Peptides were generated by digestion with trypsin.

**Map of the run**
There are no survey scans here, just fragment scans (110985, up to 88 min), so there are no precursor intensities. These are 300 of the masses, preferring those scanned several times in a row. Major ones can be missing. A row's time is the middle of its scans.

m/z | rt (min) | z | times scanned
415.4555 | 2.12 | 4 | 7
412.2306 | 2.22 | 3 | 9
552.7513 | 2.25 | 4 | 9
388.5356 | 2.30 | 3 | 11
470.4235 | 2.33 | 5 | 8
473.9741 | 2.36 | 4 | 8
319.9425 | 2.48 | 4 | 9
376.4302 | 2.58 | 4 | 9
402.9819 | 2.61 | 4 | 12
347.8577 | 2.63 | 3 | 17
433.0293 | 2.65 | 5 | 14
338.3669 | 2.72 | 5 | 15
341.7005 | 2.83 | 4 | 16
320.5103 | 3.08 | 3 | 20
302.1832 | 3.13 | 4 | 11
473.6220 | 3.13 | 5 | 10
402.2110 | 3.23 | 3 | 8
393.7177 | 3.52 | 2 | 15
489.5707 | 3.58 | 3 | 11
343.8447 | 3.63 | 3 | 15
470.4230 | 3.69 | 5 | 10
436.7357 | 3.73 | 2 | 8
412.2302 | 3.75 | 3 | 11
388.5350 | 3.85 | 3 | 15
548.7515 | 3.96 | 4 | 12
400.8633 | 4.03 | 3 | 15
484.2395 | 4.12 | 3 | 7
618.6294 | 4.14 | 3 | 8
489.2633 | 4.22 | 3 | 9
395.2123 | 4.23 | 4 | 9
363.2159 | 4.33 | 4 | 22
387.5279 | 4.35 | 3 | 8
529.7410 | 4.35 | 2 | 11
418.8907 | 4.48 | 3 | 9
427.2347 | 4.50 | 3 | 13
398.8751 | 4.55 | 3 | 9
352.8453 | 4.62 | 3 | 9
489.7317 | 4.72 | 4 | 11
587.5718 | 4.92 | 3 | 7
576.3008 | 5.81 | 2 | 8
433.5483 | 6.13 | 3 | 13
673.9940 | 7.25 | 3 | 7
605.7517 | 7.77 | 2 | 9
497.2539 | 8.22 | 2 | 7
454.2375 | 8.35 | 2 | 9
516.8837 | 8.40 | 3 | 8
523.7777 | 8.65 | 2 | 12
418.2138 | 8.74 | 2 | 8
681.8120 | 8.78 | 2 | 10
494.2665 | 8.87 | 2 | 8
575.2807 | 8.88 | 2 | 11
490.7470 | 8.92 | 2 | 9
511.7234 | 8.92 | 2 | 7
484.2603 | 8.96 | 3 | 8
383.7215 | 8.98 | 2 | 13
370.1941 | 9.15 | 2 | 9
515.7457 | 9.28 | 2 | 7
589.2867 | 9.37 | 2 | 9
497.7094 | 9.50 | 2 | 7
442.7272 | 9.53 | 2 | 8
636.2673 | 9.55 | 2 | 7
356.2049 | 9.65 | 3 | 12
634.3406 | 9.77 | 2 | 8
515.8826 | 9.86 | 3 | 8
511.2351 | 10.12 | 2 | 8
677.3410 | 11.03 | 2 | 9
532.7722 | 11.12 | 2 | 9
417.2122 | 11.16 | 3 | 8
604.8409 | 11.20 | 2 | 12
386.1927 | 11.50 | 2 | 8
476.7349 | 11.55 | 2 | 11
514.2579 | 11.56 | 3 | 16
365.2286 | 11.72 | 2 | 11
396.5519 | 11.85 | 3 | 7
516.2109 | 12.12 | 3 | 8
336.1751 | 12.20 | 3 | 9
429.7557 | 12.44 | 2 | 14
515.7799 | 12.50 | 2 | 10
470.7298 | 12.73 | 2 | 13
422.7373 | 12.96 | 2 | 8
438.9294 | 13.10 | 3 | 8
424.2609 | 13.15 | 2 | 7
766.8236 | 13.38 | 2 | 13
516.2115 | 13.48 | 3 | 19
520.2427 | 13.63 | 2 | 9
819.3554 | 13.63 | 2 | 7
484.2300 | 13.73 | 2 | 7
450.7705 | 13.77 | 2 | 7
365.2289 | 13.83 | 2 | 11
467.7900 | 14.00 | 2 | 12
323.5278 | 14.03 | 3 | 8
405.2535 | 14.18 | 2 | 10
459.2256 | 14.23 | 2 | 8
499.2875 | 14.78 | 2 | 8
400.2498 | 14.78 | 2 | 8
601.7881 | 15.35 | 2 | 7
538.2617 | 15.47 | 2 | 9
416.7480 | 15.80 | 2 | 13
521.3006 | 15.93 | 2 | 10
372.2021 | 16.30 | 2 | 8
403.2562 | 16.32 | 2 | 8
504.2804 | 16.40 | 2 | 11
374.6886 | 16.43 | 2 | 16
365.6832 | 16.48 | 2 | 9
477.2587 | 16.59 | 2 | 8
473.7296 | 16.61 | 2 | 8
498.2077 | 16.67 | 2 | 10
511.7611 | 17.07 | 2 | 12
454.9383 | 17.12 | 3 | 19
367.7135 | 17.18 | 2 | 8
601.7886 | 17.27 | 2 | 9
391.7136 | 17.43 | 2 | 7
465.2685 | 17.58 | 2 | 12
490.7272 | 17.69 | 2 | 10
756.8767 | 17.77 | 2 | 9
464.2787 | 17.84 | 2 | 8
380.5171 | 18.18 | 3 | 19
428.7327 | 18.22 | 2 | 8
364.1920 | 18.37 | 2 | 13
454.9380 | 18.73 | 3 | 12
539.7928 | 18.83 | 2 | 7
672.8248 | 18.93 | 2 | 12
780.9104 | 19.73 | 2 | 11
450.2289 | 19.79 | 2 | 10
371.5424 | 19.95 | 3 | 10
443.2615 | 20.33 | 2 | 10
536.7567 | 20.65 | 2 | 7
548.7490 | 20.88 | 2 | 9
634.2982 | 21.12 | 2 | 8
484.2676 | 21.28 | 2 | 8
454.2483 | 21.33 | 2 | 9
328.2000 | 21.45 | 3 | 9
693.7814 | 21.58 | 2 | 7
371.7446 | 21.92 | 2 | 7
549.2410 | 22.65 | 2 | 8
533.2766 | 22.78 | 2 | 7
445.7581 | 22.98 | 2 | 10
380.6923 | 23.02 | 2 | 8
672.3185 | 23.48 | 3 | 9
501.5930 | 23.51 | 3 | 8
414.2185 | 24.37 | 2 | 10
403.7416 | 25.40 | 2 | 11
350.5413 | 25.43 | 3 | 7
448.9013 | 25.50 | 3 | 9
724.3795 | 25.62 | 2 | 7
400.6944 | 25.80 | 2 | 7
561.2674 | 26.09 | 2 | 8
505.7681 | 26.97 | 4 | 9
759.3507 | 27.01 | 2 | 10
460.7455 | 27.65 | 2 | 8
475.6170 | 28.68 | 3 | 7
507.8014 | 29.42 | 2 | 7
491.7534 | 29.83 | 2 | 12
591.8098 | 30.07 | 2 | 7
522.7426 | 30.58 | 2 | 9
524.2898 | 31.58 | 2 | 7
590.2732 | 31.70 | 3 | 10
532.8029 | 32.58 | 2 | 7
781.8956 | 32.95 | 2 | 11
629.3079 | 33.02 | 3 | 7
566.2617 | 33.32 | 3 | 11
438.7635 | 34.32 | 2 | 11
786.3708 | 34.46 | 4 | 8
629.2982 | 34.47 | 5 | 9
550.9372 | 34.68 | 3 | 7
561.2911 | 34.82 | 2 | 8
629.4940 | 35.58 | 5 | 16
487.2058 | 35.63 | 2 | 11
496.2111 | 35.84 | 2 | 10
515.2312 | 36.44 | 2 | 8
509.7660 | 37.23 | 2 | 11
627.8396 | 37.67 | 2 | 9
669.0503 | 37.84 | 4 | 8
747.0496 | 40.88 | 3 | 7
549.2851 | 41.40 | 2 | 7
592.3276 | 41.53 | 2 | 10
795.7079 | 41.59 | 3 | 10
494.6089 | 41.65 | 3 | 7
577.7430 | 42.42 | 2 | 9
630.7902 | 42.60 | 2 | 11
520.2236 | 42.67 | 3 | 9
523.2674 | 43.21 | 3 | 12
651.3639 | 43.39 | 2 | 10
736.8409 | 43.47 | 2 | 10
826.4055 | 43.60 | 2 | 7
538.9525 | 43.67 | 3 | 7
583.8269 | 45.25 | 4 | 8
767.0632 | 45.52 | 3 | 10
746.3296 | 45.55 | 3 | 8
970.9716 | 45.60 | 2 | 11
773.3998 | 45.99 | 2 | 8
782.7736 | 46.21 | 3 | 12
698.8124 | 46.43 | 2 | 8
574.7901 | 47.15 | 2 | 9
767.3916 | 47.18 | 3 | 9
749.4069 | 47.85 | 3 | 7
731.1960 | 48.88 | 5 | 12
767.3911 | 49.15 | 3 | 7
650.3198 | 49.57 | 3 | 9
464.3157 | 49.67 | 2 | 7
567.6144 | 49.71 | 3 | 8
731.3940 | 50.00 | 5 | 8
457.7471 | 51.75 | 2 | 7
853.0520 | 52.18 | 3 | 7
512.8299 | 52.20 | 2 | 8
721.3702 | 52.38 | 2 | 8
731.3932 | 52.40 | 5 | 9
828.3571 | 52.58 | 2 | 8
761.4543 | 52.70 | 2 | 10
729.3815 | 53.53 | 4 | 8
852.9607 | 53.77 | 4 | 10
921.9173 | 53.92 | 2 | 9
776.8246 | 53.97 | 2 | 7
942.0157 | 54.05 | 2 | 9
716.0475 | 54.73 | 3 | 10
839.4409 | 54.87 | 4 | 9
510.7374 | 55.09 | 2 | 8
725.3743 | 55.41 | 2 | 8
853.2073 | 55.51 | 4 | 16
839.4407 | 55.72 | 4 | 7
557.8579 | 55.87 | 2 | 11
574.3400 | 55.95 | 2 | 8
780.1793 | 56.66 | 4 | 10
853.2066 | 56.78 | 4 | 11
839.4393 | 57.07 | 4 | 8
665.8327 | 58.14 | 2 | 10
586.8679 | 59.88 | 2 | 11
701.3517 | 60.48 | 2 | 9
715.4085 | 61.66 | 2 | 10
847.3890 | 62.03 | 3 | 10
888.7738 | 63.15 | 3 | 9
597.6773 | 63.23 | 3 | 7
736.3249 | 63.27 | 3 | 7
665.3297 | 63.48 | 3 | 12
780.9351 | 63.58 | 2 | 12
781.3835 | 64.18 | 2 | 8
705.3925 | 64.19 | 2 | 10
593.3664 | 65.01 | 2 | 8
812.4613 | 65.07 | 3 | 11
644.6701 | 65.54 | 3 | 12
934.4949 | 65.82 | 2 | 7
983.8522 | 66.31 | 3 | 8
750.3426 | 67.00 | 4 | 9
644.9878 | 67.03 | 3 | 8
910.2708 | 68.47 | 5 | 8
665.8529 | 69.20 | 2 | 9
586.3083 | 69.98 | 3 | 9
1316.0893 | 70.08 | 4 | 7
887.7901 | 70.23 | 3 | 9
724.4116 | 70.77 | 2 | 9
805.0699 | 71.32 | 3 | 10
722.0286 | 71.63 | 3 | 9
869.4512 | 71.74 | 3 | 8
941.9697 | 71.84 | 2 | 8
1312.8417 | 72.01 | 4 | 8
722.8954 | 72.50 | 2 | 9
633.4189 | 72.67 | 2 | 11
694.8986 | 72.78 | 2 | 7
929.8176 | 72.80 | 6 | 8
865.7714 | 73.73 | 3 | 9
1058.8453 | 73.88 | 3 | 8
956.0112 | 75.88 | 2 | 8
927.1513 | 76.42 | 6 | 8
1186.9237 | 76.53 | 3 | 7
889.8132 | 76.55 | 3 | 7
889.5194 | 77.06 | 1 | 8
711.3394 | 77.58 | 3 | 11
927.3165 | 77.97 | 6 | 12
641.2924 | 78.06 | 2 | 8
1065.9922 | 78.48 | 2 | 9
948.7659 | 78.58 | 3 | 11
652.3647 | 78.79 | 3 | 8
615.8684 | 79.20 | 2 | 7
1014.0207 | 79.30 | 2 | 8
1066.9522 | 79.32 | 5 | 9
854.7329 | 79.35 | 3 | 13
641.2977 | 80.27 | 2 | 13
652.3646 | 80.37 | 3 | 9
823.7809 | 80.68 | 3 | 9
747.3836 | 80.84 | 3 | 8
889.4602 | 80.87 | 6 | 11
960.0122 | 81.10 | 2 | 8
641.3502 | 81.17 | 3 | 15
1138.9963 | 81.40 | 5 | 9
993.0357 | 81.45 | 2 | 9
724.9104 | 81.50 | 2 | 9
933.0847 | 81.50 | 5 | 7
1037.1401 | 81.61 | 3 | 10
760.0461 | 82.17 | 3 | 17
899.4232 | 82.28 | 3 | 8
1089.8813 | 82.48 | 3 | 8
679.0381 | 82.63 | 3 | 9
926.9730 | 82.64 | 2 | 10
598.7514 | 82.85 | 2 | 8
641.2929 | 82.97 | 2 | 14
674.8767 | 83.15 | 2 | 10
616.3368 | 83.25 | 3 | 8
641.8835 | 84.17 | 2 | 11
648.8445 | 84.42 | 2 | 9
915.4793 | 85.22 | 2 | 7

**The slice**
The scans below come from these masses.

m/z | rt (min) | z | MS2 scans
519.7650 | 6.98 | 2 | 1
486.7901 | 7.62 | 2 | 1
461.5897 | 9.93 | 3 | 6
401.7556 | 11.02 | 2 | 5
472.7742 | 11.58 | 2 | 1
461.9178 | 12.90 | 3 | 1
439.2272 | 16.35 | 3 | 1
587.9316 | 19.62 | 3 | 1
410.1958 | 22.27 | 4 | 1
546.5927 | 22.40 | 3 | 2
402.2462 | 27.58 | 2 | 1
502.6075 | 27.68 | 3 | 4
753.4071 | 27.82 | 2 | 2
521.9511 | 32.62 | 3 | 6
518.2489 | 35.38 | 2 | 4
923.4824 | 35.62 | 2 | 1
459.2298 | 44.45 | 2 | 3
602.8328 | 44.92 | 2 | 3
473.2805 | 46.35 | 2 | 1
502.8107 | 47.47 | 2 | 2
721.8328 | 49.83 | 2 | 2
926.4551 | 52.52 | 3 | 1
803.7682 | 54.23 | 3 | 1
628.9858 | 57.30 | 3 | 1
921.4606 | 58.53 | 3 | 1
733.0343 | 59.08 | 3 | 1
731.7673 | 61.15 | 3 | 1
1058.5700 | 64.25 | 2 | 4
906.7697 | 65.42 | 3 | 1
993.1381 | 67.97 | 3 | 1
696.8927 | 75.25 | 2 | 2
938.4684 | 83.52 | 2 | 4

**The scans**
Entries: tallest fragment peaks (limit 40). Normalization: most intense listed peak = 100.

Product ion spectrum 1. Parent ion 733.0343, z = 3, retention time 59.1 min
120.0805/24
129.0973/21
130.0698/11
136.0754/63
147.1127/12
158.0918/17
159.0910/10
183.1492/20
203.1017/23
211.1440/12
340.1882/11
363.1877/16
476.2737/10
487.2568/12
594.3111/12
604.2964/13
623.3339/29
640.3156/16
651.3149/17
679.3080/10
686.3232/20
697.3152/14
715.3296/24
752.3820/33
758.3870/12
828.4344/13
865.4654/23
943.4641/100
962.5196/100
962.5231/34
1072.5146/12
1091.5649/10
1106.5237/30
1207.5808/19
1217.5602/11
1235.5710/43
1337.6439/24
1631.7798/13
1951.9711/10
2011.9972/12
Peak annotations: y1 = 147.1127 | y3 = 363.1877 | y4 = 476.2737 | y5 = 623.3339 | y6 = 752.3820 | y7 = 865.4654 | y8 = 962.5196 | y9 = 1091.5649 | y16 = 2011.9972 | b7 = 828.4344 | b8 = 943.4641 | b9 = 1106.5237 | b10 = 1235.5710 | y2-NH3++ = 130.0698 | b10-H2O = 1217.5602 | a2 = 158.0918 | a10 = 1207.5808 | int(PL-CO) = 183.1492 | int(PL) = 211.1440 | int(EPL) = 340.1882 | int(PLEF) = 487.2568 | imm. F = 120.0805 | imm. Y = 136.0754
ID: NAIRPFEDYEPLEFLSEK, confident

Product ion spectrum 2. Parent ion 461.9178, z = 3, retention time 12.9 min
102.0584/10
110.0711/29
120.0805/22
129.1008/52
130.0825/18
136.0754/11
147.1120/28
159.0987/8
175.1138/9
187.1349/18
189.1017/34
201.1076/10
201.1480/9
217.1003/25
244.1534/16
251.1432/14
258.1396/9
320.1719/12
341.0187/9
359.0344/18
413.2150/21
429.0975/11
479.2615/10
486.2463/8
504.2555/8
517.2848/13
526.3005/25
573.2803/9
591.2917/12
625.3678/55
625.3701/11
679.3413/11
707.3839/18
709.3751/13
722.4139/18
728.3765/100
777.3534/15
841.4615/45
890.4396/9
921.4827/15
Peak annotations: y1 = 147.1120 | y6 = 722.4139 | b2 = 320.1719 | b4 = 504.2555 | b5 = 591.2917 | b7 = 777.3534 | b8 = 890.4396 | y1-H2O = 129.1008 | b4-H2O = 486.2463 | b5-H2O = 573.2803 | int(N[Deamidated]LHL) = 479.2615 | imm. H = 110.0711 | imm. Y = 136.0754
ID: RYPSSAN[Deamidated]LHLPK, confident

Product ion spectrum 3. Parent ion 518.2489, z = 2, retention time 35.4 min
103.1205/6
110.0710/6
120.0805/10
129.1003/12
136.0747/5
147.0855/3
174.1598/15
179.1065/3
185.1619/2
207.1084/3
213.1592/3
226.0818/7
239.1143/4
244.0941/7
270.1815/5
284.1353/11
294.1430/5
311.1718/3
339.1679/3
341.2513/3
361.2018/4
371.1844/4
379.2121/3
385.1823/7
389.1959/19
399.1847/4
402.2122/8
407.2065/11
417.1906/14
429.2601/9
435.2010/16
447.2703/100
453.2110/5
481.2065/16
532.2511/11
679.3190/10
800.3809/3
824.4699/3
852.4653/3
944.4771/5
Peak annotations: y2 = 284.1353 | y3 = 385.1823 | y4 = 532.2511 | y5 = 679.3190 | b2 = 244.0941 | b2-H2O = 226.0818 | b3-H2O = 339.1679 | imm. H = 110.0710 | imm. F = 120.0805
ID: ENLFFTHQ, confident

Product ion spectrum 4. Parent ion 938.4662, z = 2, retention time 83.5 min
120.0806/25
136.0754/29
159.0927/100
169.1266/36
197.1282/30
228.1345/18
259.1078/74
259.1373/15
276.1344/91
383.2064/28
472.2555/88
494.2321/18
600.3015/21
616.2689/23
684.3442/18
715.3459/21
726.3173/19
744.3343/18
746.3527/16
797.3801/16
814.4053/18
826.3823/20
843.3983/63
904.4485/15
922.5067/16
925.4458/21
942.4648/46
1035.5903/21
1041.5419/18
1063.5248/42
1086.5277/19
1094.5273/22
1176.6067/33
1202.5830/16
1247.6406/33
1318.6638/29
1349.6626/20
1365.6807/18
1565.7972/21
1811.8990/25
Peak annotations: y2 = 276.1344 | y4 = 472.2555 | b2 = 228.1345 | b6 = 744.3343 | b7 = 843.3983 | b8 = 942.4648 | b9 = 1041.5419 | y6-H2O = 746.3527 | b6-H2O = 726.3173 | b7-NH3 = 826.3823 | b8-NH3 = 925.4458 | int(PV) = 197.1282 | int(PVW) = 383.2064 | imm. Y = 136.0754 | imm. W = 159.0927
ID: VQDWTNVVVAYEPVWA, probable

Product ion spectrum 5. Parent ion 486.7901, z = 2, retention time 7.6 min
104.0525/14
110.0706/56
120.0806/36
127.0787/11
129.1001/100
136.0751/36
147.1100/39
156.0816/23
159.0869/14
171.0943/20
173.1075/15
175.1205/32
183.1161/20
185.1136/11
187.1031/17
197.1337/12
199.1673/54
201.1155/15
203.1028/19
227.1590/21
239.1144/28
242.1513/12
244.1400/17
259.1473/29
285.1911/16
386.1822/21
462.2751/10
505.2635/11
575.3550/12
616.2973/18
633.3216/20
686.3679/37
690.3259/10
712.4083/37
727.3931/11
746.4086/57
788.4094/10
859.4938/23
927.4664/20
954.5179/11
Peak annotations: y1 = 147.1100 | y4 = 505.2635 | y5 = 633.3216 | y6 = 746.4086 | y7 = 859.4938 | y5-NH3 = 616.2973
ID: ILIQQTEK, confident

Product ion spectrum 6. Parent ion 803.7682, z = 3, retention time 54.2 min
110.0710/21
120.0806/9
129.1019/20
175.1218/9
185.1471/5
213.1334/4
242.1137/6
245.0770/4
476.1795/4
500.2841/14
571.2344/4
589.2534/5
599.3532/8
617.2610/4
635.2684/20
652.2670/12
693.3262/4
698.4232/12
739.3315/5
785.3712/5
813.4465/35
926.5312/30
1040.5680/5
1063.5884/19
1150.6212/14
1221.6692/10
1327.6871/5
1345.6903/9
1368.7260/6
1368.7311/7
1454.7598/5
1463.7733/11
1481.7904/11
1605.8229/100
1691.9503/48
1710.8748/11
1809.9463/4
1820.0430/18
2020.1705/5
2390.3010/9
Peak annotations: y1 = 175.1218 | y4 = 500.2841 | y5 = 599.3532 | y6 = 698.4232 | y7 = 813.4465 | y8 = 926.5312 | y9 = 1063.5884 | y10 = 1150.6212 | y11 = 1221.6692 | y12 = 1368.7260 | y13 = 1481.7904 | y15 = 1691.9503 | y16 = 1820.0430 | y18 = 2020.1705 | b6 = 589.2534 | b10 = 1040.5680 | b13 = 1345.6903 | b16 = 1710.8748 | b17 = 1809.9463 | b6-H2O = 571.2344 | b13-H2O = 1327.6871 | int(DE) = 245.0770 | imm. H = 110.0710 | imm. F = 120.0806
ID: GSDESLKPLLFASHLDVVPVER via the M+1 peak, confident

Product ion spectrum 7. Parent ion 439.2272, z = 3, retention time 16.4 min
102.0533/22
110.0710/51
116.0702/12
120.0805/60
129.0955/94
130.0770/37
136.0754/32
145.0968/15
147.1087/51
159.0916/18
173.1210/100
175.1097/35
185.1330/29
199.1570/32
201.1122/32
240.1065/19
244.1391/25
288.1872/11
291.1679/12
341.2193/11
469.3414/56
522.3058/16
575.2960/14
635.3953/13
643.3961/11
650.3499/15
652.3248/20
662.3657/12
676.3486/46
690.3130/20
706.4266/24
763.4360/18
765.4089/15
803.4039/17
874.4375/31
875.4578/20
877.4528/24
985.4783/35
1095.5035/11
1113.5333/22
Peak annotations: y3 = 291.1679 | y5 = 575.2960 | y6 = 690.3130 | y7 = 803.4039 | y8 = 874.4375 | y9-NH3 = 985.4783 | y10-H2O = 1113.5333 | b10-NH3 = 1095.5035 | imm. H = 110.0710 | imm. F = 120.0805
ID: LAEQALDHFSGK, probable

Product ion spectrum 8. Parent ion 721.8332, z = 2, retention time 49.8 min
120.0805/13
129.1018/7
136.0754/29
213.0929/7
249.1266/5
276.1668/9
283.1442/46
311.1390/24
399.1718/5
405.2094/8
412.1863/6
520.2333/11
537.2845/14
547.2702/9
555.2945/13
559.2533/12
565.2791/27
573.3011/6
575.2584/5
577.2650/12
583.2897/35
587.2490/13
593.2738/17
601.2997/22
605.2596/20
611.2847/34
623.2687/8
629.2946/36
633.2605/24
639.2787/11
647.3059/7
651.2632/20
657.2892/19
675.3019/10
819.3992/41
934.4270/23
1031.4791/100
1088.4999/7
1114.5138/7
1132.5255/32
Peak annotations: y2 = 276.1668 | y3 = 405.2094 | y4 = 520.2333 | y6 = 819.3992 | y7 = 934.4270 | y8 = 1031.4791 | y9 = 1132.5255 | b2 = 311.1390 | b3 = 412.1863 | y9-H2O = 1114.5138 | a2 = 283.1442 | imm. F = 120.0805 | imm. Y = 136.0754
ID: YFTPDWLDETR, confident

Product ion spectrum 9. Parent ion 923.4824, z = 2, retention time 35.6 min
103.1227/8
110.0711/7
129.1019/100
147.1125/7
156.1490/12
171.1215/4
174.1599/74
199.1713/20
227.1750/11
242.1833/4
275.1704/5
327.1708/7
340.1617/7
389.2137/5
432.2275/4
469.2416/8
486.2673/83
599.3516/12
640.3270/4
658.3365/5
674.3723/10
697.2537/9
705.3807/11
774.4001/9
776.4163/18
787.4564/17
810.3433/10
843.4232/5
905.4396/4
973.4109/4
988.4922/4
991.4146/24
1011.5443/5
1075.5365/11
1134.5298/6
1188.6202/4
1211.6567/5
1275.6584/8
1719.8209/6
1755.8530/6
Peak annotations: y1 = 147.1125 | y2 = 275.1704 | y3 = 389.2137 | y4 = 486.2673 | y5 = 599.3516 | y9 = 1075.5365 | y10 = 1188.6202 | y11 = 1275.6584 | b2 = 227.1750 | b6 = 658.3365 | b10 = 1134.5298 | y1-H2O = 129.1019 | y4-NH3 = 469.2416 | y9-CH4SO = 1011.5443 | y11-CH4SO = 1211.6567 | b6-H2O = 640.3270 | int(PNQ) = 340.1617
ID: LIESQSLSM[Oxidation]EIIPNQK, confident

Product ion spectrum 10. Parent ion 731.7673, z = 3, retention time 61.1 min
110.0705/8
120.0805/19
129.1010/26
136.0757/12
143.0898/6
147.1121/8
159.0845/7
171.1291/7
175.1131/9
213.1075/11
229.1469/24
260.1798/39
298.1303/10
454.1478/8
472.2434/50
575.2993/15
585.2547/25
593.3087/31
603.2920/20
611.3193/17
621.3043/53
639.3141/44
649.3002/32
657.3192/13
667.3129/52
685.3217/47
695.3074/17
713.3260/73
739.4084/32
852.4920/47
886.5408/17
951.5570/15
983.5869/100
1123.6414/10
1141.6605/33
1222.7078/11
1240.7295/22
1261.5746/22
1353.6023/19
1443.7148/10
Peak annotations: y8 = 886.5408 | y9 = 983.5869 | y11 = 1141.6605 | y12 = 1240.7295 | b7 = 739.4084 | b8 = 852.4920 | b9 = 951.5570 | y11-H2O = 1123.6414 | y12-H2O = 1222.7078
ID: NKPITANIVVGTPGTVLDLIR via the M+2 peak, probable

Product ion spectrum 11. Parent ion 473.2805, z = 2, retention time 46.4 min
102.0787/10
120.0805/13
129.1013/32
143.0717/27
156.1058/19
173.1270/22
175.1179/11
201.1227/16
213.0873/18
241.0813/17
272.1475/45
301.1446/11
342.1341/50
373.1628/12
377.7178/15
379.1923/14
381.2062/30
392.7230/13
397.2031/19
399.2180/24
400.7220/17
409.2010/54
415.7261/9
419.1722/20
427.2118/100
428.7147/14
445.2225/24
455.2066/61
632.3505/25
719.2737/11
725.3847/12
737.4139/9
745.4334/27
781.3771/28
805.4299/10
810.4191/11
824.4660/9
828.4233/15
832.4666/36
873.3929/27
Peak annotations: y1 = 175.1179 | y5 = 632.3505 | y6 = 745.4334 | y7 = 832.4666 | b2 = 201.1227 | a2 = 173.1270
ID: ISLSIAWR, probable

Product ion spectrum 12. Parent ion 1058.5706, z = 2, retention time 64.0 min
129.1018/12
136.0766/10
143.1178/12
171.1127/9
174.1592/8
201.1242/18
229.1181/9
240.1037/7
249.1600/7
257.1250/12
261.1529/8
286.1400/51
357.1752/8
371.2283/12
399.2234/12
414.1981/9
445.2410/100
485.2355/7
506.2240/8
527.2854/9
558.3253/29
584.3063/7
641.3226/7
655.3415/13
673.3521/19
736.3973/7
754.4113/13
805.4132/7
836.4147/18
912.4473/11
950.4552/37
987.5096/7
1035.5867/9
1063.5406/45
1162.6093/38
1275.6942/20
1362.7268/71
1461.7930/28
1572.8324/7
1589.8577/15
Peak annotations: y2 = 261.1529 | y4 = 445.2410 | y5 = 558.3253 | y6 = 673.3521 | y7 = 836.4147 | y8 = 950.4552 | y9 = 1063.5406 | y10 = 1162.6093 | y11 = 1275.6942 | y12 = 1362.7268 | y13 = 1461.7930 | y14 = 1589.8577 | b2 = 171.1127 | b3 = 286.1400 | b4 = 399.2234 | b5 = 527.2854 | b6 = 655.3415 | b7 = 754.4113 | y1-H2O = 129.1018 | y14-NH3 = 1572.8324 | b7-H2O = 736.3973 | b10-H2O = 1035.5867 | a2 = 143.1178 | a4 = 371.2283 | int(SL) = 201.1242 | int(ID) = 229.1181 | int(QQ) = 257.1250 | int(DIQ) = 357.1752 | int(DIQQ) = 485.2355 | int(INYD) = 506.2240 | imm. Y = 136.0766
ID: GIDIQQVSLVINYDLPSNK, confident

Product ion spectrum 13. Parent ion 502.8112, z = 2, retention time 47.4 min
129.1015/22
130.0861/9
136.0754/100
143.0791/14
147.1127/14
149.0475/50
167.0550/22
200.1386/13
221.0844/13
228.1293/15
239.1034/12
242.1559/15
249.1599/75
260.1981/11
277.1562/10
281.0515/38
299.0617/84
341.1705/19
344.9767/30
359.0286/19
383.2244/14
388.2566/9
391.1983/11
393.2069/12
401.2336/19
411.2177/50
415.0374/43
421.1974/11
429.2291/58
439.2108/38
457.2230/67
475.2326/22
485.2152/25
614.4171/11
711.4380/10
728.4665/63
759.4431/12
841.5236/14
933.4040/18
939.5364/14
Peak annotations: y1 = 147.1127 | y2 = 260.1981 | y3 = 388.2566 | y5 = 614.4171 | y6 = 728.4665 | b2 = 277.1562 | b3 = 391.1983 | y1-H2O = 129.1015 | y1-NH3 = 130.0861 | y6-NH3 = 711.4380 | a2 = 249.1599 | imm. Y = 136.0754
ID: YINILQLK, confident

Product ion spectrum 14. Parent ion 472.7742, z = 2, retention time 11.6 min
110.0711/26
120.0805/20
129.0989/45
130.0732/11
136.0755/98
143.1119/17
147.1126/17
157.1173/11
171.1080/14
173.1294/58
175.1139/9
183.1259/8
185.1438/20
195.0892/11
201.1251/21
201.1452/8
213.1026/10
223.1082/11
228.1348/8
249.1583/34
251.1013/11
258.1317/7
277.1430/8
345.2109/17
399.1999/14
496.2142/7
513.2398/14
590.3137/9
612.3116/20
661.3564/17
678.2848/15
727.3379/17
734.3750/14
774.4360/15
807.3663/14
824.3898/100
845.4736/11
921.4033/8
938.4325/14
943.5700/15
Peak annotations: y1 = 147.1126 | y5 = 590.3137 | y6 = 661.3564 | y7 = 774.4360 | y8 = 845.4736
ID: VALASDLQK, probable

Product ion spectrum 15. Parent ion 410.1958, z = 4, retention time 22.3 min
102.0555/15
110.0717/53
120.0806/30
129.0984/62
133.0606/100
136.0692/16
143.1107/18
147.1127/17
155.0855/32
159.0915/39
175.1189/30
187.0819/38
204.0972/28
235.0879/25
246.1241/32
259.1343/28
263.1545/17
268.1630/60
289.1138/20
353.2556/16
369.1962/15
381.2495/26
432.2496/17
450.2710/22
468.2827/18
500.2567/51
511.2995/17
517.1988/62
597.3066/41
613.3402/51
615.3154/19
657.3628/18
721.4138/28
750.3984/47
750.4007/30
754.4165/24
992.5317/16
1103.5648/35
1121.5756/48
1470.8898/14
Peak annotations: y1 = 175.1189 | y4 = 500.2567 | y5 = 613.3402 | y6 = 750.4007 | y7++ = 432.2496 | y8 = 992.5317 | y9 = 1121.5756 | b5 = 517.1988 | y9-H2O = 1103.5648 | imm. E = 102.0555 | imm. H = 110.0717 | imm. W = 159.0915
ID: DGASWEEIHLSTHR, confident

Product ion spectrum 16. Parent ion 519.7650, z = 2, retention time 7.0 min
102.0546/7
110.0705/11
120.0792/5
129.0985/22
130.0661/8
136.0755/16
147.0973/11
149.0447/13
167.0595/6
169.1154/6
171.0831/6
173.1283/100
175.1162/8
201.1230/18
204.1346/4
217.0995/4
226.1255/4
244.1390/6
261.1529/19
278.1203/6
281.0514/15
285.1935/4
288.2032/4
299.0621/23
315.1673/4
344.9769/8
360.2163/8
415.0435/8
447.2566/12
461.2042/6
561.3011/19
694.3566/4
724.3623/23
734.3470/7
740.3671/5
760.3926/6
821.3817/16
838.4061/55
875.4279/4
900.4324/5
Peak annotations: y2 = 204.1346 | y3 = 261.1529 | y5 = 447.2566 | y6 = 561.3011 | y7 = 724.3623 | y8 = 838.4061 | b2 = 201.1230 | b3 = 315.1673 | y8-NH3 = 821.3817 | b4-NH3 = 461.2042 | a2 = 173.1283 | imm. Y = 136.0755
ID: SLNYNSVGGK, confident

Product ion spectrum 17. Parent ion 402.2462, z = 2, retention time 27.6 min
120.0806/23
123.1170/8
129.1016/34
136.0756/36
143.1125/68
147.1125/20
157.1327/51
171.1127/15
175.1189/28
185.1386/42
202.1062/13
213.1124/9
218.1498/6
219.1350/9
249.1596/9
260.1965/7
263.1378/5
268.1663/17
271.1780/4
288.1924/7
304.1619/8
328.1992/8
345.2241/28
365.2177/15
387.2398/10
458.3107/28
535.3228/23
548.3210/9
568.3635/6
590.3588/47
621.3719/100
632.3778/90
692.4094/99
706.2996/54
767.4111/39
Peak annotations: y1 = 147.1125 | y2 = 218.1498 | y3 = 365.2177 | y5 = 535.3228 | y6 = 632.3778 | b2 = 171.1127 | b3 = 268.1663 | y1-H2O = 129.1016 | imm. F = 120.0806
ID: AVPGLFAK via the M+1 peak, confident

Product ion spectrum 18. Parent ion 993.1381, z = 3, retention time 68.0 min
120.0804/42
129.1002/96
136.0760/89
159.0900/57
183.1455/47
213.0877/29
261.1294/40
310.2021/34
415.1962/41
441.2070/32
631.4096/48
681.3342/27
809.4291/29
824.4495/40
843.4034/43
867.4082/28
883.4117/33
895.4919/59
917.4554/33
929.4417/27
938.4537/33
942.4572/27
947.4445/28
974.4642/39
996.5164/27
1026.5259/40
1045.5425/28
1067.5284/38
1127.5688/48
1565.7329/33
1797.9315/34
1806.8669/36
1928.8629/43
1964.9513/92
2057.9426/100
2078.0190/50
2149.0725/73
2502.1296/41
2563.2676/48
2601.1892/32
Peak annotations: y7 = 824.4495 | y8 = 895.4919 | y9 = 1026.5259 | y10 = 1127.5688 | y15++ = 843.4034 | y1-H2O = 129.1002 | y16-NH3++ = 883.4117 | imm. Y = 136.0760
ID: LGQ[Deamidated]IDSTSEVYPDIDSQTMASYLNSLK via the M+1 peak, unlikely; else LGQIDSTSEVYPDIDSQ[Deamidated]TMASYLNSLK via the M+1 peak, unlikely; else LGQIDSTSEVYPDIDSQTMASYLNSLK via the M+2 peak, unlikely
The extra dalton could be deamidation or an isotope peak.

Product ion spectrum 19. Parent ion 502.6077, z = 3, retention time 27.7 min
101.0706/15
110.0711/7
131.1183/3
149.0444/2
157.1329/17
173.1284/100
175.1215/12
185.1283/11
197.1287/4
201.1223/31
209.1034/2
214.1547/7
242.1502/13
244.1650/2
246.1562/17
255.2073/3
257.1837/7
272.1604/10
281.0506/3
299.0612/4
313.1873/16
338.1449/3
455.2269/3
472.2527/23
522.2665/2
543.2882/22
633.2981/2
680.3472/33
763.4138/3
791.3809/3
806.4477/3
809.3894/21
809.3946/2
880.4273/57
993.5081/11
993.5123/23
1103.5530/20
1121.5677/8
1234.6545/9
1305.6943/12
Peak annotations: y1 = 175.1215 | y2 = 246.1562 | y4 = 472.2527 | y5 = 543.2882 | y6 = 680.3472 | y7 = 809.3894 | y8 = 880.4273 | y9 = 993.5123 | y10 = 1121.5677 | y11 = 1234.6545 | y12 = 1305.6943 | b2 = 201.1223 | b3 = 272.1604 | y4-NH3 = 455.2269 | y7-H2O = 791.3809 | y10-H2O = 1103.5530 | a2 = 173.1284 | a3 = 244.1650 | int(LA-CO) = 157.1329 | int(LA) = 185.1283 | int(HA) = 209.1034 | int(LQ-CO) = 214.1547 | int(LQ) = 242.1502 | int(ALQ) = 313.1873 | int(AEH) = 338.1449 | imm. Q = 101.0706 | imm. H = 110.0711
ID: SLALQIAEHAPEAR, confident

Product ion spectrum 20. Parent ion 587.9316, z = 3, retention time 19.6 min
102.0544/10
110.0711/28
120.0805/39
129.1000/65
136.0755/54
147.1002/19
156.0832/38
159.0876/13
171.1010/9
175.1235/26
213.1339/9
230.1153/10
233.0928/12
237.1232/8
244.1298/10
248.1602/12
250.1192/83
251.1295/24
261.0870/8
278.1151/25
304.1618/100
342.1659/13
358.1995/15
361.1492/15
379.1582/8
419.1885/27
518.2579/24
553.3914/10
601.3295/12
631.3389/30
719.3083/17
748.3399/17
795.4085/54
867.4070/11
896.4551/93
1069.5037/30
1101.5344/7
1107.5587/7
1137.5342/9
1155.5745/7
Peak annotations: none
ID: none found

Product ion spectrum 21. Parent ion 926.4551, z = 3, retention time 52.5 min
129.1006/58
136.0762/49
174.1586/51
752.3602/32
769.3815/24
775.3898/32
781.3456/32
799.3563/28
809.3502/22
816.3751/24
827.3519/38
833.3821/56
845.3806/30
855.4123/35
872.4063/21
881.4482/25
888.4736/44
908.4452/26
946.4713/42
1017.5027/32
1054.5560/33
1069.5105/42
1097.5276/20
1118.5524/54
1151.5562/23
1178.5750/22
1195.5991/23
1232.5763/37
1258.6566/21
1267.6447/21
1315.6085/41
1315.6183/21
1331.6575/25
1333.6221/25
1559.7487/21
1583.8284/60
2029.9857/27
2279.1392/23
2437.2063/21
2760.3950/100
Peak annotations: y7 = 833.3821 | y8 = 946.4713 | y9 = 1017.5027 | y10 = 1118.5524 | y13 = 1331.6575 | b9 = 1069.5105 | b10 = 1232.5763 | b11 = 1333.6221 | b13++ = 752.3602 | y1-H2O = 129.1006 | y7-CH4SO = 769.3815 | y10-CH4SO = 1054.5560 | b11-H2O = 1315.6085 | imm. Y = 136.0762
ID: YPWLSHGDLYTLGGVTAIQEM[Oxidation]QGPK, probable

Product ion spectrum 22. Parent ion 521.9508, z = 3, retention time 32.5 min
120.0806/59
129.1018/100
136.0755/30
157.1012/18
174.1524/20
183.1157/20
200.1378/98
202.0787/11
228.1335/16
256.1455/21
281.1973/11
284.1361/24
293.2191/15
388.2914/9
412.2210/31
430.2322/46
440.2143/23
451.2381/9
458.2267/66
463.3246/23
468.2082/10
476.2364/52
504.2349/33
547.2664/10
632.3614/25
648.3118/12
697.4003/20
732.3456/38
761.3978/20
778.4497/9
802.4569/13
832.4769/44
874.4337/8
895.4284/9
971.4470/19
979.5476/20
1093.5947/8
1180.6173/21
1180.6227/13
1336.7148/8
Peak annotations: y3 = 388.2914 | y5 = 632.3614 | y7 = 832.4769 | y8 = 979.5476 | y9 = 1093.5947 | y10 = 1180.6227 | y12 = 1336.7148 | b2 = 228.1335 | y1-H2O = 129.1018 | a2 = 200.1378 | imm. F = 120.0806
ID: NIGVSNFTVEDLKK, confident

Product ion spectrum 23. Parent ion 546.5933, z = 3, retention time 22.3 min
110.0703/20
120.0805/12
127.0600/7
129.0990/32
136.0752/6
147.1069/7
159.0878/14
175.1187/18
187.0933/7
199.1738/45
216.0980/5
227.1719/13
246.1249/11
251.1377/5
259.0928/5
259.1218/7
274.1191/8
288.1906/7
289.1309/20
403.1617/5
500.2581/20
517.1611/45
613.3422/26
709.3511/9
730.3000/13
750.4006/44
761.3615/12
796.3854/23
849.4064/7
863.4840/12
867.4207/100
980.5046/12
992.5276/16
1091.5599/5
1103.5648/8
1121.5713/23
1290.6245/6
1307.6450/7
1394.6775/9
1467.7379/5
The same neutral mass as scan 15, in a different charge state and at about the same time. Recurring here: that scan's y1, y4, y5, y6, y8 and y9.
Peak annotations: y1 = 175.1187 | y4 = 500.2581 | y5 = 613.3422 | y6 = 750.4006 | y7 = 863.4840 | y8 = 992.5276 | y9 = 1121.5713 | y10 = 1307.6450 | y11 = 1394.6775 | y9-H2O = 1103.5648 | y10-NH3 = 1290.6245 | a3 = 216.0980 | int(SWE) = 403.1617 | imm. H = 110.0703
ID: DGASWEEIHLSTHR, confident

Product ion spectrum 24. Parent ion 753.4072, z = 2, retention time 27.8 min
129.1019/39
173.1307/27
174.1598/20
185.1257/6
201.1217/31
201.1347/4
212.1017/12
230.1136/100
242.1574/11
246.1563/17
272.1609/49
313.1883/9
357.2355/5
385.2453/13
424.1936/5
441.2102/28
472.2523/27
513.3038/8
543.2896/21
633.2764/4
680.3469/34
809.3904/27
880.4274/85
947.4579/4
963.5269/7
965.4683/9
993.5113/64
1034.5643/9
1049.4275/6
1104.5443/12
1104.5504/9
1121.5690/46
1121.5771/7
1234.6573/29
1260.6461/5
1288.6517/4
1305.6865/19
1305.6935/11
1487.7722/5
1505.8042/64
Same neutral mass as scan 19, at another charge and at about the same time. The peaks in common include scan 19's y5, y6, y7, y8, y9, y10, y11 and y12.
Peak annotations: y2 = 246.1563 | y4 = 472.2523 | y5 = 543.2896 | y6 = 680.3469 | y7 = 809.3904 | y8 = 880.4274 | y9 = 993.5113 | y10 = 1121.5690 | y11 = 1234.6573 | y12 = 1305.6935 | b2 = 201.1217 | b3 = 272.1609 | b4 = 385.2453 | b5 = 513.3038 | b9 = 963.5269 | b10 = 1034.5643 | y10-NH3 = 1104.5443 | a2 = 173.1307 | p = 1505.8042 | int(ALQ) = 313.1883
ID: SLALQIAEHAPEAR, confident

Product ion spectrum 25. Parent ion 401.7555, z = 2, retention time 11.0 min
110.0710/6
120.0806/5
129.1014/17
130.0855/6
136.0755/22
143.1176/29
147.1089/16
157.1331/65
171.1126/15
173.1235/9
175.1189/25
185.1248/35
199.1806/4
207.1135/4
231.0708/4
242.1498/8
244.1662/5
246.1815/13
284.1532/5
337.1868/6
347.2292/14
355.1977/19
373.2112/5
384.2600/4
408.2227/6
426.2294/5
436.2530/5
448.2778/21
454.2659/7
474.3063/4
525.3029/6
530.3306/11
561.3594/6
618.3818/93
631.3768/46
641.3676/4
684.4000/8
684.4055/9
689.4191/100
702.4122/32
Peak annotations: y2 = 246.1815 | y3 = 347.2292 | y4 = 448.2778 | y5 = 561.3594 | y6 = 618.3818 | y7 = 689.4191 | b3 = 242.1498 | y1-H2O = 129.1014 | y1-NH3 = 130.0855 | a2 = 157.1331 | int(GI-CO) = 143.1176 | int(GI) = 171.1126 | int(GITT) = 373.2112
ID: LAGITTVK, confident

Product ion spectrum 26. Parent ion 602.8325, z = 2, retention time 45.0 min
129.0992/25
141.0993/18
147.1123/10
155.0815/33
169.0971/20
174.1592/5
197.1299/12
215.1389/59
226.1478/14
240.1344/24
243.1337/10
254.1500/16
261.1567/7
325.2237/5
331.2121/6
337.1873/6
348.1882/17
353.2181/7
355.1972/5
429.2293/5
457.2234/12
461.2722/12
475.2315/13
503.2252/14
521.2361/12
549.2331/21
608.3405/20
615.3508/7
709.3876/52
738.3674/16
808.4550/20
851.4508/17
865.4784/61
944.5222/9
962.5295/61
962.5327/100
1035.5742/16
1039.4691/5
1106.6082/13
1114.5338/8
Peak annotations: y1 = 147.1123 | y2 = 261.1567 | y3 = 348.1882 | y4 = 461.2722 | y5 = 608.3405 | y6 = 709.3876 | y6++ = 355.1972 | y7 = 808.4550 | y8 = 865.4784 | y9 = 962.5295 | b2 = 243.1337 | a2 = 215.1389 | int(PG) = 155.0815 | int(PGV) = 254.1500 | int(PGVTFL) = 615.3508
ID: ELPGVTFLSNK, confident

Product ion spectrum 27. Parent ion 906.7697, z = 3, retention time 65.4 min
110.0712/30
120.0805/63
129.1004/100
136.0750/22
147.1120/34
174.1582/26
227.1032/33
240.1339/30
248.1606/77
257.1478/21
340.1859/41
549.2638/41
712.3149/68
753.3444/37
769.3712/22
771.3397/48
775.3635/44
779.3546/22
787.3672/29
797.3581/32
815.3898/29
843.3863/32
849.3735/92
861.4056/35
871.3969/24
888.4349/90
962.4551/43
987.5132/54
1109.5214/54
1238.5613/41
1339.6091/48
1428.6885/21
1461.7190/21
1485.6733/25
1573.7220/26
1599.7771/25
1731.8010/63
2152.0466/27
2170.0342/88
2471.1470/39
Peak annotations: y1 = 147.1120 | y2 = 248.1606 | y6 = 712.3149 | y7 = 849.3735 | y8 = 962.4551 | y9 = 1109.5214 | y10 = 1238.5613 | y11 = 1339.6091 | y13 = 1573.7220 | y13++ = 787.3672 | y15 = 1731.8010 | y19 = 2170.0342 | b4 = 549.2638 | b6 = 775.3635 | b7 = 888.4349 | b8 = 987.5132 | b21 = 2471.1470 | y19-H2O = 2152.0466 | b2-NH3 = 240.1339 | b2-H2O++ = 120.0805 | int(EP) = 227.1032 | int(PEL) = 340.1859 | imm. H = 110.0712 | imm. Y = 136.0750
ID: KQYEPELVGTSFTEFLHSFDDTK, confident

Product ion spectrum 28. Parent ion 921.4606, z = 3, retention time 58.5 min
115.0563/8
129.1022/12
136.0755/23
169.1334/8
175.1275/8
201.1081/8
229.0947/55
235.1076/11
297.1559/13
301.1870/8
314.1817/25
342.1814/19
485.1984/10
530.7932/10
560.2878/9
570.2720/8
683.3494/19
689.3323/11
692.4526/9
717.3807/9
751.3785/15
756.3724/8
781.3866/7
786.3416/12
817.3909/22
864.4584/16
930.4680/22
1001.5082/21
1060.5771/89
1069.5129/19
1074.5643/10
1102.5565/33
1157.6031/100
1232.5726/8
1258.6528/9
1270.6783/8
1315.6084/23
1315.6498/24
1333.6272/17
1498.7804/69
Peak annotations: y3 = 301.1870 | y6 = 689.3323 | y7 = 817.3909 | y8 = 930.4680 | y9 = 1001.5082 | y10 = 1102.5565 | y12 = 1258.6528 | y13 = 1315.6498 | b4 = 560.2878 | b9 = 1069.5129 | b10 = 1232.5726 | b11 = 1333.6272 | y1-H2O = 129.1022 | b11-H2O = 1315.6084 | imm. Y = 136.0755
ID: YPWLSHGDLYTLGGVTAIQEMQGPK via the M+1 peak, confident

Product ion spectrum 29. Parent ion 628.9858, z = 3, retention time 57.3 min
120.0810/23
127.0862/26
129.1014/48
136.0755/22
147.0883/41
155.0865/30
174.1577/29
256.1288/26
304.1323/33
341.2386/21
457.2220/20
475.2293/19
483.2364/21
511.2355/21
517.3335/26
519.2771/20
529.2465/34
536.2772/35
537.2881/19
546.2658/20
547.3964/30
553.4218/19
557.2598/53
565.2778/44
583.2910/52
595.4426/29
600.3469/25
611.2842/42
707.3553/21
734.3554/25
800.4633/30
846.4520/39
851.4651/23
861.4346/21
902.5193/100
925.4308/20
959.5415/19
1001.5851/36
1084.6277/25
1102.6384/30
Peak annotations: y7 = 707.3553 | y9 = 925.4308 | b3 = 304.1323 | b7 = 734.3554 | y1-H2O = 129.1014 | y9-CH4SO = 861.4346 | imm. Y = 136.0755
ID: M[Oxidation]GVPIYGILAM[Oxidation]TATATDK, possible
Probable second peptide in the scan: GPTVTEILEGLK (2+), giving b3 = 256.1288 | y8 = 902.5193 | y9 = 1001.5851 | y10 = 1102.6384

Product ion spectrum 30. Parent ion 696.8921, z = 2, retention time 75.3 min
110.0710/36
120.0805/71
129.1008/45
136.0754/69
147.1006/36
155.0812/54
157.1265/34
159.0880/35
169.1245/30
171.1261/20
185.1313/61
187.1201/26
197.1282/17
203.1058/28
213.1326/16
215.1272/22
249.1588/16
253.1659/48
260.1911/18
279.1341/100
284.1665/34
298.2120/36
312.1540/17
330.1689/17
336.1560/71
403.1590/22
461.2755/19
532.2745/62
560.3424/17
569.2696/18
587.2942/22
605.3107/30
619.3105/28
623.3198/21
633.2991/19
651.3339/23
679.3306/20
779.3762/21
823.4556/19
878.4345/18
Peak annotations: y2 = 279.1341 | y3 = 336.1560 | y5 = 532.2745 | y6 = 619.3105 | b2 = 185.1313 | b3 = 298.2120 | b4 = 461.2755 | b5 = 560.3424 | imm. Y = 136.0754
ID: ALLYVITSPVGPY, confident

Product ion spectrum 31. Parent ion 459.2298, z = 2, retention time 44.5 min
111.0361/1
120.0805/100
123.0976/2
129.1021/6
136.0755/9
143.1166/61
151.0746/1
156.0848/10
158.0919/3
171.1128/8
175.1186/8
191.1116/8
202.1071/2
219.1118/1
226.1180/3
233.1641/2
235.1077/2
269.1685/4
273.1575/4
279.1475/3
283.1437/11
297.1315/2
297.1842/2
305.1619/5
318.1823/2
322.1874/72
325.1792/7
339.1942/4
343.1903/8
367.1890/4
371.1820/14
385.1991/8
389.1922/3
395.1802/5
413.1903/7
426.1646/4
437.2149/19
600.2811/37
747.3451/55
Peak annotations: y1 = 175.1186 | y2 = 322.1874 | y3 = 437.2149 | y4 = 600.2811 | y5 = 747.3451 | b2 = 171.1128 | b3 = 318.1823 | y1-NH3 = 158.0919 | y2-NH3 = 305.1619 | a2 = 143.1166 | int(FYD) = 426.1646 | imm. F = 120.0805 | imm. Y = 136.0755
ID: GLFYDFR, confident

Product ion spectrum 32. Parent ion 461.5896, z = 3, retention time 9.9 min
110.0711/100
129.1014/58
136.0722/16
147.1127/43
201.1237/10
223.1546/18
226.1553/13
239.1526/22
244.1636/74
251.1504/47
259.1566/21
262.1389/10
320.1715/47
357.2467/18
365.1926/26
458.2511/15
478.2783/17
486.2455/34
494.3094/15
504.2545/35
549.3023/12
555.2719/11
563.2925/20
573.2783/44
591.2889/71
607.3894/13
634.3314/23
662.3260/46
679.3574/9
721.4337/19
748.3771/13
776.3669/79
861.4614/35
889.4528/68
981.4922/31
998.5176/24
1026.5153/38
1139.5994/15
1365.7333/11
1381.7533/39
Compared with scan 2, the neutral mass is about 0.98 Da lighter. Shared peaks include scan 2's b2, b4, b5 and y1. Moved by the same mass: scan 2's b7 to 776.3669, b8 to 889.4528, y6 to 721.4337.
Peak annotations: y1 = 147.1127 | y2 = 244.1636 | y3 = 357.2467 | y4 = 494.3094 | y5 = 607.3894 | y6 = 721.4337 | b2 = 320.1715 | b4 = 504.2545 | b5 = 591.2889 | b6 = 662.3260 | b7 = 776.3669 | b8 = 889.4528 | b9 = 1026.5153 | b10 = 1139.5994 | y1-H2O = 129.1014 | y2-H2O = 226.1553 | b4-H2O = 486.2455 | b5-H2O = 573.2783 | a5 = 563.2925 | a6 = 634.3314 | a7 = 748.3771 | a8 = 861.4614 | a9 = 998.5176 | int(LH-CO) = 223.1546 | int(LH) = 251.1504 | int(NLH) = 365.1926 | int(NLHL) = 478.2783 | imm. H = 110.0711
ID: RYPSSANLHLPK, confident

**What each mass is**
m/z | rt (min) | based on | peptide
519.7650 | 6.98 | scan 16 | SLNYNSVGGK
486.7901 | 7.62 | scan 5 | ILIQQTEK
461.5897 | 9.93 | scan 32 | RYPSSANLHLPK
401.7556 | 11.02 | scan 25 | LAGITTVK
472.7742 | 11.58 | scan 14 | VALASDLQK
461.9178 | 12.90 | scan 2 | RYPSSAN[Deamidated]LHLPK
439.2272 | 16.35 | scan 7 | LAEQALDHFSGK
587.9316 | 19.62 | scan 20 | not assigned
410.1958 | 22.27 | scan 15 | DGASWEEIHLSTHR
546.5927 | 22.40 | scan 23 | DGASWEEIHLSTHR
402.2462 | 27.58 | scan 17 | AVPGLFAK via the M+1 peak
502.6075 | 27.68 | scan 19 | SLALQIAEHAPEAR
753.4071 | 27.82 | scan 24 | SLALQIAEHAPEAR
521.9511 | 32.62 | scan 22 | NIGVSNFTVEDLKK
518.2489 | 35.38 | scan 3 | ENLFFTHQ
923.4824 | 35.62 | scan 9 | LIESQSLSM[Oxidation]EIIPNQK
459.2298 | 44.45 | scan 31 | GLFYDFR
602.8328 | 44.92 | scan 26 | ELPGVTFLSNK
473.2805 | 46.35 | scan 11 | ISLSIAWR
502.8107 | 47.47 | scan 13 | YINILQLK
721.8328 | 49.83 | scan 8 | YFTPDWLDETR
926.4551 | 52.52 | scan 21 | YPWLSHGDLYTLGGVTAIQEM[Oxidation]QGPK
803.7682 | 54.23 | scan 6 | GSDESLKPLLFASHLDVVPVER via the M+1 peak
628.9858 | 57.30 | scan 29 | M[Oxidation]GVPIYGILAM[Oxidation]TATATDK (uncertain)
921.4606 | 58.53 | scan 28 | YPWLSHGDLYTLGGVTAIQEMQGPK via the M+1 peak
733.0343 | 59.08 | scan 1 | NAIRPFEDYEPLEFLSEK
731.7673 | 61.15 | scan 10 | NKPITANIVVGTPGTVLDLIR via the M+2 peak
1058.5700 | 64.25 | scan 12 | GIDIQQVSLVINYDLPSNK
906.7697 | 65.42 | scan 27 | KQYEPELVGTSFTEFLHSFDDTK
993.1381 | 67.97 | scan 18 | LGQ[Deamidated]IDSTSEVYPDIDSQTMASYLNSLK via the M+1 peak (only a guess)
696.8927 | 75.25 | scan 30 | ALLYVITSPVGPY
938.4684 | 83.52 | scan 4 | VQDWTNVVVAYEPVWA